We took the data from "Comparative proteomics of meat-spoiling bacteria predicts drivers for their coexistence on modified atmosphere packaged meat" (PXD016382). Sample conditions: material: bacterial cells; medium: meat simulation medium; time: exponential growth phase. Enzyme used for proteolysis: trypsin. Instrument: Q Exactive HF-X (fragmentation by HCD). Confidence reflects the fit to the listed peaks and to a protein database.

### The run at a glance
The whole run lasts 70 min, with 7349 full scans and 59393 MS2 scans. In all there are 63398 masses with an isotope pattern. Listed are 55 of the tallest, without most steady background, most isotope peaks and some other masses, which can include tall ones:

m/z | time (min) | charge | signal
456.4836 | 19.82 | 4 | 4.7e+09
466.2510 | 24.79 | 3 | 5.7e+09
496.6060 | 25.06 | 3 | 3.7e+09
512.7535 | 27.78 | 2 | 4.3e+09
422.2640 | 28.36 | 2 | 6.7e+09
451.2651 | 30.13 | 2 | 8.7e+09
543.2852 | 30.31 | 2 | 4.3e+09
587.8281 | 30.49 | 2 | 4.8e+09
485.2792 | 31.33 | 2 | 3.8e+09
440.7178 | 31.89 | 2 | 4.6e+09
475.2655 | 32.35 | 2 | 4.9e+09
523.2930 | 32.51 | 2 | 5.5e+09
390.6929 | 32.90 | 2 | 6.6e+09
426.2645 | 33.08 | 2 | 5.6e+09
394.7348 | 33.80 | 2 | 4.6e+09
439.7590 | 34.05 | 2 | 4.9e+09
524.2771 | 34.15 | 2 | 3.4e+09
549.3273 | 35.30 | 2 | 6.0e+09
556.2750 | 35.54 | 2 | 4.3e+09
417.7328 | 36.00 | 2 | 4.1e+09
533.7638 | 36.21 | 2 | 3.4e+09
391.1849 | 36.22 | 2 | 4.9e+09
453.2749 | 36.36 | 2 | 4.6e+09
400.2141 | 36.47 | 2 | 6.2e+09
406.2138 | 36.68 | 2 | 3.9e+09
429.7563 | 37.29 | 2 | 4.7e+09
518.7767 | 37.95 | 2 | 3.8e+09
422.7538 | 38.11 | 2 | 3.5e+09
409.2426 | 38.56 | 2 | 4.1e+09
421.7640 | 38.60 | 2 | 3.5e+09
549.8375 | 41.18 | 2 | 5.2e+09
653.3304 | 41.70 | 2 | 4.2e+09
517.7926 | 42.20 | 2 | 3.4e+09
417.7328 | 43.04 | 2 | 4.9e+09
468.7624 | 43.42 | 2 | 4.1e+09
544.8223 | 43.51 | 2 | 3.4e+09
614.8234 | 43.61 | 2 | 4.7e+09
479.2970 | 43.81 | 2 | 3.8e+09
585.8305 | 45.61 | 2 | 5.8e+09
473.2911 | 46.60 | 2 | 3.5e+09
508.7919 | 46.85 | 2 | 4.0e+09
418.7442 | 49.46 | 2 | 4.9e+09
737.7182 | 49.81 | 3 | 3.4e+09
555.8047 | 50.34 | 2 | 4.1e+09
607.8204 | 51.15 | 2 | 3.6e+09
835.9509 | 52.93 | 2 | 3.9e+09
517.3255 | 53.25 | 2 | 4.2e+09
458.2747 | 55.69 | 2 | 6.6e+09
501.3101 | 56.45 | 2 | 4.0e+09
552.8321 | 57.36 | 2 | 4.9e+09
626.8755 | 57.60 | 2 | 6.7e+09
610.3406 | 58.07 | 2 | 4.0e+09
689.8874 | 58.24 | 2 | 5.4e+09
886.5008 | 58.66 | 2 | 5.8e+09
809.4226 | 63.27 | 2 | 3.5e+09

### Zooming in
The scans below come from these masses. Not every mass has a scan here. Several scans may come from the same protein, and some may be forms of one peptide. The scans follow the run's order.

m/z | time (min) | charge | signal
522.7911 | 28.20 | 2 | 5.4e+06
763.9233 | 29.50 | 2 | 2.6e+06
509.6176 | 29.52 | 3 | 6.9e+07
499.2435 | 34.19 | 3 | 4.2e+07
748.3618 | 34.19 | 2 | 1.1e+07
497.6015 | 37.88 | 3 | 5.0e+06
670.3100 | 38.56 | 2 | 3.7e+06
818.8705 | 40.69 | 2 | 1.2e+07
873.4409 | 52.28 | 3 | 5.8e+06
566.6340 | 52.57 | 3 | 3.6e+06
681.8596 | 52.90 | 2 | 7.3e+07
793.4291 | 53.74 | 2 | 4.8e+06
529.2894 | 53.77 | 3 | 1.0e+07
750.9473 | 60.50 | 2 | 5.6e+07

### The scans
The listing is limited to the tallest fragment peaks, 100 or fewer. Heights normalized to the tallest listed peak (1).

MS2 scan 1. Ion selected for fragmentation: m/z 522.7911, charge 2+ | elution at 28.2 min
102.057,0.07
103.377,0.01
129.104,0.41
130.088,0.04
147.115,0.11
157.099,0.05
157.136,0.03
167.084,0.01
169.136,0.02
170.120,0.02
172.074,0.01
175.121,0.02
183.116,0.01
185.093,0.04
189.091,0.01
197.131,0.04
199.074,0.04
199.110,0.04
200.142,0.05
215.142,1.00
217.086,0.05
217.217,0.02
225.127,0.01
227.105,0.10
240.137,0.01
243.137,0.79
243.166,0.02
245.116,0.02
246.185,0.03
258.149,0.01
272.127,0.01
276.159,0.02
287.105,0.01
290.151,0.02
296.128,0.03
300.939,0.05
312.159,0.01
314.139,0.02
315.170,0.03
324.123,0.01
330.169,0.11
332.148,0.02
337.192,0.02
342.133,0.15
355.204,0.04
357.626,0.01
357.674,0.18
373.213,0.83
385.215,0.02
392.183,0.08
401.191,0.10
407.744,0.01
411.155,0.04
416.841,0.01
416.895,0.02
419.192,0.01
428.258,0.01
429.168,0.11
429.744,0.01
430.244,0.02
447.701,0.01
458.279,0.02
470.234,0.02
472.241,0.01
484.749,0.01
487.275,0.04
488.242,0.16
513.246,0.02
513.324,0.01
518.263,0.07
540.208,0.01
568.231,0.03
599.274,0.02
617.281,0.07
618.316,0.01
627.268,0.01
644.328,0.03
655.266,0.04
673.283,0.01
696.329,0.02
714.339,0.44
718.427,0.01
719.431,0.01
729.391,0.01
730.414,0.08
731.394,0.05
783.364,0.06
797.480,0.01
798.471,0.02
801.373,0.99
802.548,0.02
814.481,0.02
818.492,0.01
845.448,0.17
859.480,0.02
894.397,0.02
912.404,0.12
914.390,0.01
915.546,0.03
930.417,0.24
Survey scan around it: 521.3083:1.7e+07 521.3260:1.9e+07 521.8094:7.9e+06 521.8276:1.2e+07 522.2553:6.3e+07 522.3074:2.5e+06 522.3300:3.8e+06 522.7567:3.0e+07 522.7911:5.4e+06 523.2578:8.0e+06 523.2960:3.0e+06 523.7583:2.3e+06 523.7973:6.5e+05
Assignments: immonium E = 102.057; b2-NH3+ = 183.116; b2+ = 200.142; y2+ = 290.151; b3+ = 315.170; y3+ = 419.192; b4+ = 428.258; y8++ = 487.275; y4+ = 518.263; y6+ = 730.414; y7+ = 845.448
Suggested sequence: AKDLVVERD, probability 90%
Probable co-eluting peptide: IESPEDPEK, charge 2, m/z 522.26; its peaks: y1+ = 147.115; b2+ = 243.137; y2+ = 276.159; b3+ = 330.169; y3+ = 373.213; y4+ = 488.242; y5+ = 617.281; y6+ = 714.339; y7+ = 801.373; y8+ = 930.417

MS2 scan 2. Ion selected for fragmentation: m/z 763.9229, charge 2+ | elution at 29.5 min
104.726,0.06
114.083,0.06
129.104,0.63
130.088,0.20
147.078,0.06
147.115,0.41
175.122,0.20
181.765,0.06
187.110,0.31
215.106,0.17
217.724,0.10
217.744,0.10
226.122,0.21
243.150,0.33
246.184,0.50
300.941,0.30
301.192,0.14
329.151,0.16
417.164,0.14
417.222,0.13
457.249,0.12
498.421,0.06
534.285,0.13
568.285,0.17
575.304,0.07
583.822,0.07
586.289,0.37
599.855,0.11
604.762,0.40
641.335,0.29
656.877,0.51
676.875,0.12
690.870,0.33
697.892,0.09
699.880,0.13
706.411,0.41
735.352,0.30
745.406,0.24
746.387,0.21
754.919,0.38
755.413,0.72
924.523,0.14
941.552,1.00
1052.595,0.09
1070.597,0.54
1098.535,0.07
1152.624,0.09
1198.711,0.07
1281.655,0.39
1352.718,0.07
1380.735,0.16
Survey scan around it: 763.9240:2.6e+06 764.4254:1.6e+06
Assignments: y1-H2O+ = 129.104; y1-NH3+ = 130.088; y1+ = 147.115; a2+ = 187.110; b2+ = 215.106; int NK = 243.150; y2+ = 246.184; b3+ = 329.151; b4+ = 457.249; b5-H2O+ = 568.285; y5+ = 575.304; b5+ = 586.289; y10++ = 599.855; b11++ = 641.335; y11++ = 656.877; b12++ = 690.870; y12-NH3++ = 697.892; y12++ = 706.411; p-H2O++ = 754.919; p-NH3++ = 755.413; y8-NH3+ = 924.523; y8+ = 941.552; y9-H2O+ = 1052.595; y9+ = 1070.597; b10+ = 1152.624; y10+ = 1198.711; b11+ = 1281.655; b12+ = 1380.735
Suggested sequence: DVNKEPLRAEEVK, probability 99%

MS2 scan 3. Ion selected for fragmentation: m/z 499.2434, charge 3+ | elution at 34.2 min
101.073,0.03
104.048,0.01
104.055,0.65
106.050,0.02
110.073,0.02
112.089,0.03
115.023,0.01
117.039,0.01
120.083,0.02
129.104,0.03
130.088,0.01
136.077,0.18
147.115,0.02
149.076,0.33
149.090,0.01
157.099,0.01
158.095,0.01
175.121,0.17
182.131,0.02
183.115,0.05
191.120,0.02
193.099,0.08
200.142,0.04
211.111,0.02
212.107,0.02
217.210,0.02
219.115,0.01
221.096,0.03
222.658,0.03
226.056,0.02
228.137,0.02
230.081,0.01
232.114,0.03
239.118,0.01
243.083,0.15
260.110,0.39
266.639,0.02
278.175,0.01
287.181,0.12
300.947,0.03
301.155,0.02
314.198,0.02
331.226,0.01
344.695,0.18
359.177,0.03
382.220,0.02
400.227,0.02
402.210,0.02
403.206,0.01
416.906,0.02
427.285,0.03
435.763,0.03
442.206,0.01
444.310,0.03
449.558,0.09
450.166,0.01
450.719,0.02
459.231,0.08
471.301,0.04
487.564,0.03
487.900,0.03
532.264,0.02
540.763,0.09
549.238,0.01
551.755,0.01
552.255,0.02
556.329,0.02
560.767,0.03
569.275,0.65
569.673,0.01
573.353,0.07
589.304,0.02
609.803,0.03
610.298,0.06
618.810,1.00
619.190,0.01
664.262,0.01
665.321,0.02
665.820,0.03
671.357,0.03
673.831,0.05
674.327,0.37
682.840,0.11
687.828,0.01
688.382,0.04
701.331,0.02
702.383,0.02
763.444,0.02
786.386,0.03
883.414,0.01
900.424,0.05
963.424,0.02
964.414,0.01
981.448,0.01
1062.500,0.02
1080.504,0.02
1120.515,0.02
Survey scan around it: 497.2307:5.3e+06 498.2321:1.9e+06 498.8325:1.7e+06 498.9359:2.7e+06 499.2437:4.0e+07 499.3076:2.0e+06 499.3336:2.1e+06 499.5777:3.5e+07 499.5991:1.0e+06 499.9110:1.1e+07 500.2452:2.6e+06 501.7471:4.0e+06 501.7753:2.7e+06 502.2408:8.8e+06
Assignments: immonium Q = 101.073; immonium M = 104.055; immonium R-NH3 = 112.089; int VG-CO = 129.104; immonium Y = 136.077; int VG = 157.099; y1-NH3+ = 158.095; y1+ = 175.121; int GY-CO = 193.099; int QV-CO = 200.142; int GY = 221.096; y3++ = 222.658; int QV = 228.137; int ND = 230.081; a2+ = 232.114; b2-NH3+ = 243.083; b2+ = 260.110; y4-H2O++ = 278.175; y4++ = 287.181; y2-NH3+ = 314.198; y2+ = 331.226; y5++ = 344.695; b3+ = 359.177; y6++ = 402.210; y3-NH3+ = 427.285; y3+ = 444.310; int GYND = 450.166; y7-NH3++ = 450.719; y7++ = 459.231; y8++ = 540.763; y4-NH3+ = 556.329; y9-NH3++ = 560.767; y9++ = 569.275; y4+ = 573.353; y10-H2O++ = 609.803; y10-NH3++ = 610.298; y10++ = 618.810; y5-NH3+ = 671.357; y11-H2O++ = 673.831; y11-NH3++ = 674.327; y11++ = 682.840; y5+ = 688.382; y6-NH3+ = 786.386; y7-NH3+ = 900.424; y8-H2O+ = 1062.500; y9-NH3+ = 1120.515
Suggested sequence: MQVGYNDDEIRR, probability 99%

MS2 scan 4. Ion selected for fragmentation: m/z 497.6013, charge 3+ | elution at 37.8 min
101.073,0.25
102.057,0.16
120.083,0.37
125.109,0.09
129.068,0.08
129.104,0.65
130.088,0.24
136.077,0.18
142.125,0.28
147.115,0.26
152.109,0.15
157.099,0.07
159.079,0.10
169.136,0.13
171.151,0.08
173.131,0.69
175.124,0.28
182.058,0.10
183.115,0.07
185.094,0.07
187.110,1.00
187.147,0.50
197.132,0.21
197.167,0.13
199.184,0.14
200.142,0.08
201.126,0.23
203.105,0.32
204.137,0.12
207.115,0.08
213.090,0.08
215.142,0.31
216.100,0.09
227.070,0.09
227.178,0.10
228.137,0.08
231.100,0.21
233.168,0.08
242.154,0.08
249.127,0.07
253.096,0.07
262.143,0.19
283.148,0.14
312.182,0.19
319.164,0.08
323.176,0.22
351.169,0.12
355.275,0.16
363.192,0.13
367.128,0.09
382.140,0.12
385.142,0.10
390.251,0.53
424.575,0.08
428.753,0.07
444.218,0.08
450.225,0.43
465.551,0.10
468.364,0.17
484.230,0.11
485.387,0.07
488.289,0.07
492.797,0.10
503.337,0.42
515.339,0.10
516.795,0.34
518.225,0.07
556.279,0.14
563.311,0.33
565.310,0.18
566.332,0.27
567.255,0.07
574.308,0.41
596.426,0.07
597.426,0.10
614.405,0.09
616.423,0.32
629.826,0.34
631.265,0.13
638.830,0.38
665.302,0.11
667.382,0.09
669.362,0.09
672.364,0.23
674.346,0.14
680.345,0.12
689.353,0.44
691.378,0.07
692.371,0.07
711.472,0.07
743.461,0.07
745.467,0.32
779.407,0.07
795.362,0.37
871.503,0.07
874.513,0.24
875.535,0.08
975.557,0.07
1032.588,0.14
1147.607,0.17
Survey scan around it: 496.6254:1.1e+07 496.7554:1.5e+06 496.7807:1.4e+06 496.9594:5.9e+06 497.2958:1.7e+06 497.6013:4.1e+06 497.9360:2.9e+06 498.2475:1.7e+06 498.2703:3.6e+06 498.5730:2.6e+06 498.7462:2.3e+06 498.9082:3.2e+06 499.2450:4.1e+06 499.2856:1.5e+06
Assignments: immonium E = 102.057; y1+ = 175.124; a2+ = 187.147; b2-H2O+ = 197.132; b2+ = 215.142; y3+ = 390.251; y7-H2O++ = 428.753; y4+ = 503.337; y9++ = 516.795; y10-H2O++ = 565.310; y10++ = 574.308; y5+ = 616.423; y11-H2O++ = 629.826; y11++ = 638.830; y12-H2O++ = 680.345; y12++ = 689.353; y6+ = 745.467; y7+ = 874.513; y8+ = 975.557; y9+ = 1032.588; y10+ = 1147.607
Suggested sequence: LTEDGTEELISKR, probability 99%
Probable co-eluting peptide: KLLLQNSQLSTDK, charge 3, m/z 496.63; its peaks: y1+ = 147.115; y2+ = 262.143; b3+ = 355.275; y3+ = 363.192; y4+ = 450.225; b4+ = 468.364; y5+ = 563.311

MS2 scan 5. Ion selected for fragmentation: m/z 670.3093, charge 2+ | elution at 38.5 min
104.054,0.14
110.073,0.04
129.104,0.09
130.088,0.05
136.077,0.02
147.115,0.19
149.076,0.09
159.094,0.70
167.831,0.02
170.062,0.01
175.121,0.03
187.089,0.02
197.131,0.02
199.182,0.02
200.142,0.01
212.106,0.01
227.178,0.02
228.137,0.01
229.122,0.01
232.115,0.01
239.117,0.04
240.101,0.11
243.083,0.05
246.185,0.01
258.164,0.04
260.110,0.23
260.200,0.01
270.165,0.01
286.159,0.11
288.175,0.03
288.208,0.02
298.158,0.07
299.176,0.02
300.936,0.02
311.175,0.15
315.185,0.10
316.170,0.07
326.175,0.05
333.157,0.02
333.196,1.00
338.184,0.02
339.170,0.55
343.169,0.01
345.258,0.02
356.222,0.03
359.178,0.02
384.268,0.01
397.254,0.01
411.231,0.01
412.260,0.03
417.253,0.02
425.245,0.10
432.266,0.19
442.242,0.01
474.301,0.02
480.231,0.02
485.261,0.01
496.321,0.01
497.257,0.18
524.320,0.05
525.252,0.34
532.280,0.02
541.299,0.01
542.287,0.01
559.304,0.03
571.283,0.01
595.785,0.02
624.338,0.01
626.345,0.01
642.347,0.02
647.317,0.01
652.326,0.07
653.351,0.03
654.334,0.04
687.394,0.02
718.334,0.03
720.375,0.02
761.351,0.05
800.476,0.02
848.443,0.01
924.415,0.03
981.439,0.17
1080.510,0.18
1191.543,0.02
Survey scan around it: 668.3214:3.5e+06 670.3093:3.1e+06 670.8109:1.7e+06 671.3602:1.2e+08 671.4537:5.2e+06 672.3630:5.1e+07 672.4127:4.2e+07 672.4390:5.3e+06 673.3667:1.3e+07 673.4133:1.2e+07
Against scan 3, this peptide measures about 156.10 Da lighter. Recurring here: that scan's b2+, b3+ and y1+. Shifted by that mass: that scan's y3+ to 288.208 (y2+ here), y4+ to 417.253 (y3+ here), y5+ to 532.280 (y4+ here).
Assignments: immonium M = 104.054; immonium Y = 136.077; y1+ = 175.121; a2+ = 232.115; b2-NH3+ = 243.083; b2+ = 260.110; y2+ = 288.208; b3+ = 359.178; y3+ = 417.253; y4+ = 532.280; y10-H2O++ = 595.785; y6+ = 761.351; y7+ = 924.415; y8+ = 981.439; y9+ = 1080.510; y10-NH3+ = 1191.543
Suggested sequence: MQVGYNDDEIR, probability 99%

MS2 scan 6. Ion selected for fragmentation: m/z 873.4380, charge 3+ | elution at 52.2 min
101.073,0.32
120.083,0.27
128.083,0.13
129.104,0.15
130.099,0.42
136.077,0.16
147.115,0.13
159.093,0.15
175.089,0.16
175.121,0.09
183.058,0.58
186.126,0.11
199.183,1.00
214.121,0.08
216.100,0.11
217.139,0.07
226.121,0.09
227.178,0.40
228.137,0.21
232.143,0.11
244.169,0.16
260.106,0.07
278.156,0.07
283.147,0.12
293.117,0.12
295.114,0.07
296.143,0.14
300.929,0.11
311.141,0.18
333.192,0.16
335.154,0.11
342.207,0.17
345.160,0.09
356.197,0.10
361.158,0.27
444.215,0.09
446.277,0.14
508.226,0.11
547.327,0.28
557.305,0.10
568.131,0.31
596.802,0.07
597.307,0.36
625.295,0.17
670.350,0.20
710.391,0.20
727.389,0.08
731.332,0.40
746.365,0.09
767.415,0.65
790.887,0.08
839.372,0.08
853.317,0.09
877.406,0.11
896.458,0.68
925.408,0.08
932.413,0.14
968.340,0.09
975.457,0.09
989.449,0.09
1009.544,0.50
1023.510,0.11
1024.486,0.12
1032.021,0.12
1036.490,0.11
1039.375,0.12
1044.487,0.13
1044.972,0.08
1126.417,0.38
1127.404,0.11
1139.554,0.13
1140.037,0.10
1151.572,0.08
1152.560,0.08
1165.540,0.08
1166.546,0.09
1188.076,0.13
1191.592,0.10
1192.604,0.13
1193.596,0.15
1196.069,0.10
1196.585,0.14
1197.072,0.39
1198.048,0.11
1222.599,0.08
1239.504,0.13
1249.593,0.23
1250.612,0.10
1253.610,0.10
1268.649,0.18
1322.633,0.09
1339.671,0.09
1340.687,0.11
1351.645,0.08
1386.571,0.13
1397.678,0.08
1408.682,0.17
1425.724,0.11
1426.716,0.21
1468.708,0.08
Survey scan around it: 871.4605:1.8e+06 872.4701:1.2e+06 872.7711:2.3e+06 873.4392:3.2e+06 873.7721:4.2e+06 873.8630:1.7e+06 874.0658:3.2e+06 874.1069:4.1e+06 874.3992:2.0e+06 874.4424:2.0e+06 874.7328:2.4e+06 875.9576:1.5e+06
Assignments: none
Suggested sequence: not identified

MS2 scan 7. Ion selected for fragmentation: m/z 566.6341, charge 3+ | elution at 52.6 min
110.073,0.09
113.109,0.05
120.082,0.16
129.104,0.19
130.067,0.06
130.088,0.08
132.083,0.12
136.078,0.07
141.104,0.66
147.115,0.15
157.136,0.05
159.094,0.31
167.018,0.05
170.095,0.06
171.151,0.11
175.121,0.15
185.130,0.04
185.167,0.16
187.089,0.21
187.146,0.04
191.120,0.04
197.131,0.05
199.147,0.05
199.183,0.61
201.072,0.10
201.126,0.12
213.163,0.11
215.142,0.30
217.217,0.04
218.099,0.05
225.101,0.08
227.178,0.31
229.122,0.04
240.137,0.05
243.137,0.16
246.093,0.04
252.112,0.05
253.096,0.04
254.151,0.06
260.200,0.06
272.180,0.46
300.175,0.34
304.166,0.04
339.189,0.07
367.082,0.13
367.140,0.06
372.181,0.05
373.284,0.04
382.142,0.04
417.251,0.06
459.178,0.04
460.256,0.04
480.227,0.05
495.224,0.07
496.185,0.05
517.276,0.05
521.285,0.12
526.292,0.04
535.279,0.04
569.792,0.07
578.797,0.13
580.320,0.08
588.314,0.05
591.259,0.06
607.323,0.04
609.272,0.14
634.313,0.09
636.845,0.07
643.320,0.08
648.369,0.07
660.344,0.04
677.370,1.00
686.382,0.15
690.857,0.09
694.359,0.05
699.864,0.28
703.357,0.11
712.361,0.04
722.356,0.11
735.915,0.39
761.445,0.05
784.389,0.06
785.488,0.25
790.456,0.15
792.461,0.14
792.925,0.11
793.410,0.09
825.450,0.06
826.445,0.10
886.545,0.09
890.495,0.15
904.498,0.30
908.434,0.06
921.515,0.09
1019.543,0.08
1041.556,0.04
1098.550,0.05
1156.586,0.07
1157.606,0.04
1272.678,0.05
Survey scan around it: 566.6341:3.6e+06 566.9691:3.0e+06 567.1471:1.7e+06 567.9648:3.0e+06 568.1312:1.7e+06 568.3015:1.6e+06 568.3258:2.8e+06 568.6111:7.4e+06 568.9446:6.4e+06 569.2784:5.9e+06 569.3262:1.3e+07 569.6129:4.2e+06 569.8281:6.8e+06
Assignments: immonium H = 110.073; immonium Y = 136.078; immonium W = 159.094; y1+ = 175.121; a2+ = 272.180; b2+ = 300.175; y2+ = 304.166; y5++ = 339.189; int N(deam)HN = 367.140; int EN(deam)H = 382.142; y3+ = 417.251; int N(deam)HNI = 480.227; int LEN(deam)H = 495.224; int EN(deam)HN = 496.185; y8++ = 521.285; y9-H2O++ = 569.792; y9++ = 578.797; y4+ = 580.320; y10-H2O++ = 634.313; y10++ = 643.320; y5-NH3+ = 660.344; y5+ = 677.370; y11-H2O++ = 690.857; y11++ = 699.864; y12-NH3++ = 784.389; y6+ = 790.456; y7+ = 904.498; b7+ = 908.434; y8+ = 1041.556; y9+ = 1156.586
Suggested sequence: LWLEN(deam)HNIPYIER, probability 99%

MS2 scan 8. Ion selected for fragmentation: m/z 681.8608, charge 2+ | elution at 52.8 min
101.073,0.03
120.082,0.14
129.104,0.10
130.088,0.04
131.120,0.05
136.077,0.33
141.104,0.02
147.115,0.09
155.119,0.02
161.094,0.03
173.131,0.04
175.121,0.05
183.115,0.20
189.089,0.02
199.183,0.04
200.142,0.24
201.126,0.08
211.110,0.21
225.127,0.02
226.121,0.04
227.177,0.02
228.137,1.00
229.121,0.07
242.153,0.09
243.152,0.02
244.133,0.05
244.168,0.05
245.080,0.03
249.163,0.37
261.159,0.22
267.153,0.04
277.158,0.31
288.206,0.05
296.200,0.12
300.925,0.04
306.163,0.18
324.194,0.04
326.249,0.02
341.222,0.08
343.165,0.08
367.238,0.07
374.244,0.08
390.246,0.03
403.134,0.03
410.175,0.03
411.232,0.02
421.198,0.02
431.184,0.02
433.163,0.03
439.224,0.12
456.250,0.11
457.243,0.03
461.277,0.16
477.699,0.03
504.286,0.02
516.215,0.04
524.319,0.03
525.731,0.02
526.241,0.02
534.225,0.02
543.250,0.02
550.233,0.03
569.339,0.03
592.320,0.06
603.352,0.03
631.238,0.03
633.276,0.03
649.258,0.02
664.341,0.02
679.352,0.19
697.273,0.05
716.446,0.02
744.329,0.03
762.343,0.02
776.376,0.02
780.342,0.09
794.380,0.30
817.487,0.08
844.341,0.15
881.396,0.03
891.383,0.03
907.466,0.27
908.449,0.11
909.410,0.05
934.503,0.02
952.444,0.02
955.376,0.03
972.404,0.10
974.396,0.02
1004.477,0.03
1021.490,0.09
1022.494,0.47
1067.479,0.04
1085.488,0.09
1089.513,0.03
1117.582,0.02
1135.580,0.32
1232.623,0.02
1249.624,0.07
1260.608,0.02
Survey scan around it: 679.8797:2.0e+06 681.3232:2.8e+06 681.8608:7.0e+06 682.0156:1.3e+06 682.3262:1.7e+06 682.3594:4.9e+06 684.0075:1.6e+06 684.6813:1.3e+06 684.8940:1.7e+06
Assignments: y1-H2O+ = 129.104; y1-NH3+ = 130.088; y1+ = 147.115; int SI-CO = 173.131; int SI-H2O = 183.115; a2+ = 200.142; int SI = 201.126; b2-NH3+ = 211.110; b2+ = 228.137; int LD = 229.121; y2-NH3+ = 244.133; y2+ = 261.159; b3-NH3+ = 324.194; b3+ = 341.222; int NLD = 343.165; y3+ = 374.244; int DLDS = 431.184; b4-NH3+ = 439.224; b4+ = 456.250; y4+ = 461.277; b5+ = 569.339; y5+ = 592.320; y6+ = 679.352; y7-H2O+ = 776.376; y7+ = 794.380; y8+ = 907.466; y9-H2O+ = 1004.477; y9+ = 1022.494; y10+ = 1135.580; y11+ = 1249.624
Suggested sequence: LNLDLDSMSINK, probability 99%
Probable co-eluting peptide: YLLQFM(ox)EDMR, charge 2, m/z 681.32; its peaks: y1+ = 175.121; b2+ = 277.158; y2+ = 306.163; b3+ = 390.246; y4+ = 550.233; y5+ = 697.273; y6+ = 844.341; y7+ = 972.404; y8+ = 1085.488

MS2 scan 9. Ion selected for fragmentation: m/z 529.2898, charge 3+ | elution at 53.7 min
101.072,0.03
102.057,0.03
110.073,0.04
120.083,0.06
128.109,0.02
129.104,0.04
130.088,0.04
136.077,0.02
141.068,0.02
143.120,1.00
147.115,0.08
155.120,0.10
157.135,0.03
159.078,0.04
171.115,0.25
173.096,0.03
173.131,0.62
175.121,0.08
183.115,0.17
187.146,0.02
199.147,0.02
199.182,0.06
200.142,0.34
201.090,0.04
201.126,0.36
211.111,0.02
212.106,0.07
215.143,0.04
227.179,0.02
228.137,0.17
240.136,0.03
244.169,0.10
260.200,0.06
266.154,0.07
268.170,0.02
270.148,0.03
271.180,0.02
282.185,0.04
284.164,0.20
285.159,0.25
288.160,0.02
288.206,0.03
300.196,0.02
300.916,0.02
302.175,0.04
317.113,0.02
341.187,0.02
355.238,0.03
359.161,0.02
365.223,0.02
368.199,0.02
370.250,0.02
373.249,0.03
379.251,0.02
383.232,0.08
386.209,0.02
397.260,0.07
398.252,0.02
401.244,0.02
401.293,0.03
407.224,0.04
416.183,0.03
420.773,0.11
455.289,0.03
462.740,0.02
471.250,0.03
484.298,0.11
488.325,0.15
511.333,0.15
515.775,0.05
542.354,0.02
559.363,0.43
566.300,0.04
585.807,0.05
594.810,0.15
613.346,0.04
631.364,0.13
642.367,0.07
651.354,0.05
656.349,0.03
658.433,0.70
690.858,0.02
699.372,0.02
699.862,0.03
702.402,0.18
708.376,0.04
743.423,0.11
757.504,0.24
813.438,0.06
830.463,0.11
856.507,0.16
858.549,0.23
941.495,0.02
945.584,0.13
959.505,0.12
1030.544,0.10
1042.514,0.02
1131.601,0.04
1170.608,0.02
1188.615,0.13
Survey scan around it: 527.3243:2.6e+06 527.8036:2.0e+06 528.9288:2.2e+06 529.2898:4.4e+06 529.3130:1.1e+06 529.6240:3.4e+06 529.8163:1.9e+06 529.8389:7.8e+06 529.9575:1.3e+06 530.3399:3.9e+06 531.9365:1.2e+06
Assignments: immonium Q = 101.072; immonium E = 102.057; immonium H = 110.073; immonium F = 120.083; y1-H2O+ = 129.104; y1-NH3+ = 130.088; a2+ = 143.120; y1+ = 147.115; b2+ = 171.115; y2+ = 260.200; b3+ = 285.159; int GTAE = 359.161; y3-H2O+ = 379.251; int NLGT = 386.209; y3+ = 397.260; y7-NH3++ = 407.224; y8-H2O++ = 471.250; y4+ = 484.298; y9++ = 515.775; y10++ = 566.300; y11-H2O++ = 585.807; y11++ = 594.810; y5+ = 631.364; y12++ = 651.354; y13-H2O++ = 699.372; y13-NH3++ = 699.862; y6+ = 702.402; y13++ = 708.376; y7-NH3+ = 813.438; y7+ = 830.463; y8-H2O+ = 941.495; y8+ = 959.505; y9+ = 1030.544; y10+ = 1131.601; y11-H2O+ = 1170.608; y11+ = 1188.615
Suggested sequence: GINLGTAEQAFSHLK, probability 99%
Probable co-eluting peptide: LSTVVASILR, charge 2, m/z 529.84; its peaks: y1+ = 175.121; b2+ = 201.126; y2+ = 288.206; b3+ = 302.175; b4+ = 401.244; y3+ = 401.293; y4+ = 488.325; y5+ = 559.363; y6+ = 658.433; y7+ = 757.504; y8+ = 858.549; y9+ = 945.584

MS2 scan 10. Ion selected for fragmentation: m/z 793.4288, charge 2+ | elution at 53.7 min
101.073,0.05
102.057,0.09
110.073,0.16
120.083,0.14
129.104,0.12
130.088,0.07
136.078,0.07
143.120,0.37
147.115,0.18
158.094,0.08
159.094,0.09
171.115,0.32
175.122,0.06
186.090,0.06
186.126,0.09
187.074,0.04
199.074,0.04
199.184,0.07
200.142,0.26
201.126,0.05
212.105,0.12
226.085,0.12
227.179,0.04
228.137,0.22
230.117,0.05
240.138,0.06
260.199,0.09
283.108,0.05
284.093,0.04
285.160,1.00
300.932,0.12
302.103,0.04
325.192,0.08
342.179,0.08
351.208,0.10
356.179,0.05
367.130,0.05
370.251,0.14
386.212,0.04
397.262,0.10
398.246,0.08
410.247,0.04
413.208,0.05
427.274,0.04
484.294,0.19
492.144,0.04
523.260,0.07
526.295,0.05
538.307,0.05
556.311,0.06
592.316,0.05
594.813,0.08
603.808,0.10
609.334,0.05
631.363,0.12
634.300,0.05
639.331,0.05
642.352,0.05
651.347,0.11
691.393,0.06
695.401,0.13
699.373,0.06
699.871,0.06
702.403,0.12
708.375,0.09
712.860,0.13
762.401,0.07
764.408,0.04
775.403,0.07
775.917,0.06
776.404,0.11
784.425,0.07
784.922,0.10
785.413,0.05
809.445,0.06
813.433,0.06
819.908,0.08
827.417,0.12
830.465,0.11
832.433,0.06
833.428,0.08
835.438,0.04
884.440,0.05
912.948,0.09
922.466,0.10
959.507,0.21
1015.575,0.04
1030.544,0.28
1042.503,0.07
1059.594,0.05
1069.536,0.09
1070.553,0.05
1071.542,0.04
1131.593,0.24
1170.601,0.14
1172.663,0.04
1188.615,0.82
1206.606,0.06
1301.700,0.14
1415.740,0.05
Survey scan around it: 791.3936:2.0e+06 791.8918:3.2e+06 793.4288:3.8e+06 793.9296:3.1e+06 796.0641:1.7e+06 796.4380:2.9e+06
The same neutral mass as scan 9, at another charge and at about the same time. The peaks in common include scan 9's y7+, y8+, y9+, y10+, y11+, y11++, y12++ and y13++.
Assignments: immonium Q = 101.073; immonium E = 102.057; immonium H = 110.073; immonium F = 120.083; y1-H2O+ = 129.104; y1-NH3+ = 130.088; a2+ = 143.120; y1+ = 147.115; b2+ = 171.115; int IN-CO = 200.142; int GTA-H2O = 212.105; int IN = 228.137; int GTA = 230.117; y2+ = 260.199; b3+ = 285.160; a4+ = 370.251; y3+ = 397.262; b4+ = 398.246; y4+ = 484.294; b6-H2O+ = 538.307; b6+ = 556.311; y11++ = 594.813; y5+ = 631.363; y12-H2O++ = 642.352; y12++ = 651.347; y13-H2O++ = 699.373; y13-NH3++ = 699.871; y6+ = 702.403; y13++ = 708.375; p-H2O++ = 784.425; p-NH3++ = 784.922; y7-NH3+ = 813.433; y7+ = 830.465; y8+ = 959.507; y9+ = 1030.544; y10+ = 1131.593; y11-H2O+ = 1170.601; y11+ = 1188.615; y12+ = 1301.700; y13+ = 1415.740
Suggested sequence: GINLGTAEQAFSHLK, probability 99%

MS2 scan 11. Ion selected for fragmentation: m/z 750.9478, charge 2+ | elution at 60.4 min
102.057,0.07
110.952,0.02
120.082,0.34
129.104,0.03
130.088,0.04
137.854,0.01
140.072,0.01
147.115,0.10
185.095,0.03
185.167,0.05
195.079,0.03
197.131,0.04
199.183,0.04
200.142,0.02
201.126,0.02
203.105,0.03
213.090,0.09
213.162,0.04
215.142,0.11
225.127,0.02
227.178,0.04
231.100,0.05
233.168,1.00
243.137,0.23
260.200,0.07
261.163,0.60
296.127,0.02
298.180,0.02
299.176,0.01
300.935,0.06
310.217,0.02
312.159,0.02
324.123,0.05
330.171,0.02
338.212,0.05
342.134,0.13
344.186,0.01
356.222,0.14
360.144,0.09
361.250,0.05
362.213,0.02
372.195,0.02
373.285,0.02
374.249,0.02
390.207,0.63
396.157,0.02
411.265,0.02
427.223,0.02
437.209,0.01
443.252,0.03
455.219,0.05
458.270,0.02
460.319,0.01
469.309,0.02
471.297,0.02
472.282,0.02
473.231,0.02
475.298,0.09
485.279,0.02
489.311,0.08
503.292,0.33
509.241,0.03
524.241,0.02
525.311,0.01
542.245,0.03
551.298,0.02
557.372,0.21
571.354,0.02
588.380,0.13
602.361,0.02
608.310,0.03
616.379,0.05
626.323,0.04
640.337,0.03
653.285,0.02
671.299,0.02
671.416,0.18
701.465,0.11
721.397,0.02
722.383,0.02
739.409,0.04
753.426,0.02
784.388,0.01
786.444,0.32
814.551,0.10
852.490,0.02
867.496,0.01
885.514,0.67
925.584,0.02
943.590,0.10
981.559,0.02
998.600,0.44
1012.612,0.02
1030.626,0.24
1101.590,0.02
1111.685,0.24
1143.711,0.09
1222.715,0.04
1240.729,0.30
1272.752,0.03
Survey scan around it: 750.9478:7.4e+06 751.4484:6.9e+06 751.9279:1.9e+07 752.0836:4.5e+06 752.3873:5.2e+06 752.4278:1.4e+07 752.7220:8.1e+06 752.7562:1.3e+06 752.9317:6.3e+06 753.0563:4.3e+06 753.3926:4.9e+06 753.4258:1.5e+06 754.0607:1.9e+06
Assignments: immonium E = 102.057; immonium F = 120.082; y1-H2O+ = 129.104; y1-NH3+ = 130.088; y1+ = 147.115; int PS = 185.095; int IV-CO = 185.167; int LI-CO = 199.183; int SL = 201.126; int IV = 213.162; int IE-CO = 215.142; int IE-H2O = 225.127; int LI = 227.178; a2+ = 233.168; int IE = 243.137; y2+ = 260.200; b2+ = 261.163; int PSL = 298.180; int IEL-H2O = 338.212; int IEL = 356.222; a3+ = 362.213; b3-H2O+ = 372.195; y3+ = 373.285; b3+ = 390.207; int PSLL = 411.265; y4+ = 460.319; int IELI = 469.309; a4+ = 475.298; b4-H2O+ = 485.279; b4+ = 503.292; y5+ = 557.372; a5+ = 588.380; b5+ = 616.379; y6+ = 671.416; y7+ = 786.444; y8-H2O+ = 867.496; y8+ = 885.514; y9+ = 998.600; y10+ = 1111.685; y11-H2O+ = 1222.715; y11+ = 1240.729
Suggested sequence: FIELIVDNPSLLK, probability 99%

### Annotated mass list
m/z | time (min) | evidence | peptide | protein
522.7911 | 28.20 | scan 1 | AKDLVVERD | Arsenate reductase related protein, glutaredoxin family (A0ABM9UZD6)
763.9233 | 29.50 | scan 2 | DVNKEPLRAEEVK | Arsenate reductase related protein, glutaredoxin family (A0ABM9UZD6)
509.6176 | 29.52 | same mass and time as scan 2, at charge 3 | DVNKEPLRAEEVK | Arsenate reductase related protein, glutaredoxin family (A0ABM9UZD6)
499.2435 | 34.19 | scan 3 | MQVGYNDDEIRR | Arsenate reductase related protein, glutaredoxin family (A0ABM9UZD6)
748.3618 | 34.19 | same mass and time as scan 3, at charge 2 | MQVGYNDDEIRR | Arsenate reductase related protein, glutaredoxin family (A0ABM9UZD6)
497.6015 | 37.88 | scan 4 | LTEDGTEELISKR | Arsenate reductase related protein, glutaredoxin family (A0ABM9UZD6)
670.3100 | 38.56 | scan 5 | MQVGYNDDEIR | Arsenate reductase related protein, glutaredoxin family (A0ABM9UZD6)
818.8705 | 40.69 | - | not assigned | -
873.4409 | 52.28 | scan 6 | not assigned | -
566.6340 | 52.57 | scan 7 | LWLEN(deam)HNIPYIER | Arsenate reductase related protein, glutaredoxin family (A0ABM9UZD6)
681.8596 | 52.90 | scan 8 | LNLDLDSMSINK | Arsenate reductase related protein, glutaredoxin family (A0ABM9UZD6)
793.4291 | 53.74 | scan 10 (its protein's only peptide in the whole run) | GINLGTAEQAFSHLK | Diacylglycerol kinase family protein (A0ABP2B9A0) (rests on one peptide)
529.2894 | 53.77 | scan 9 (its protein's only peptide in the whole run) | GINLGTAEQAFSHLK | Diacylglycerol kinase family protein (A0ABP2B9A0) (rests on one peptide)
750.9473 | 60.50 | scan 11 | FIELIVDNPSLLK | Arsenate reductase related protein, glutaredoxin family (A0ABM9UZD6)

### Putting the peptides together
- Scans 1, 2, 3, 4, 5, 7, 8 and 11: 8 peptides of Arsenate reductase related protein, glutaredoxin family (C122C_2006, A0ABM9UZD6). These scans cover residues 20-45, 50-62, 69-93, 103-114 and 138-146 of its 146 residues.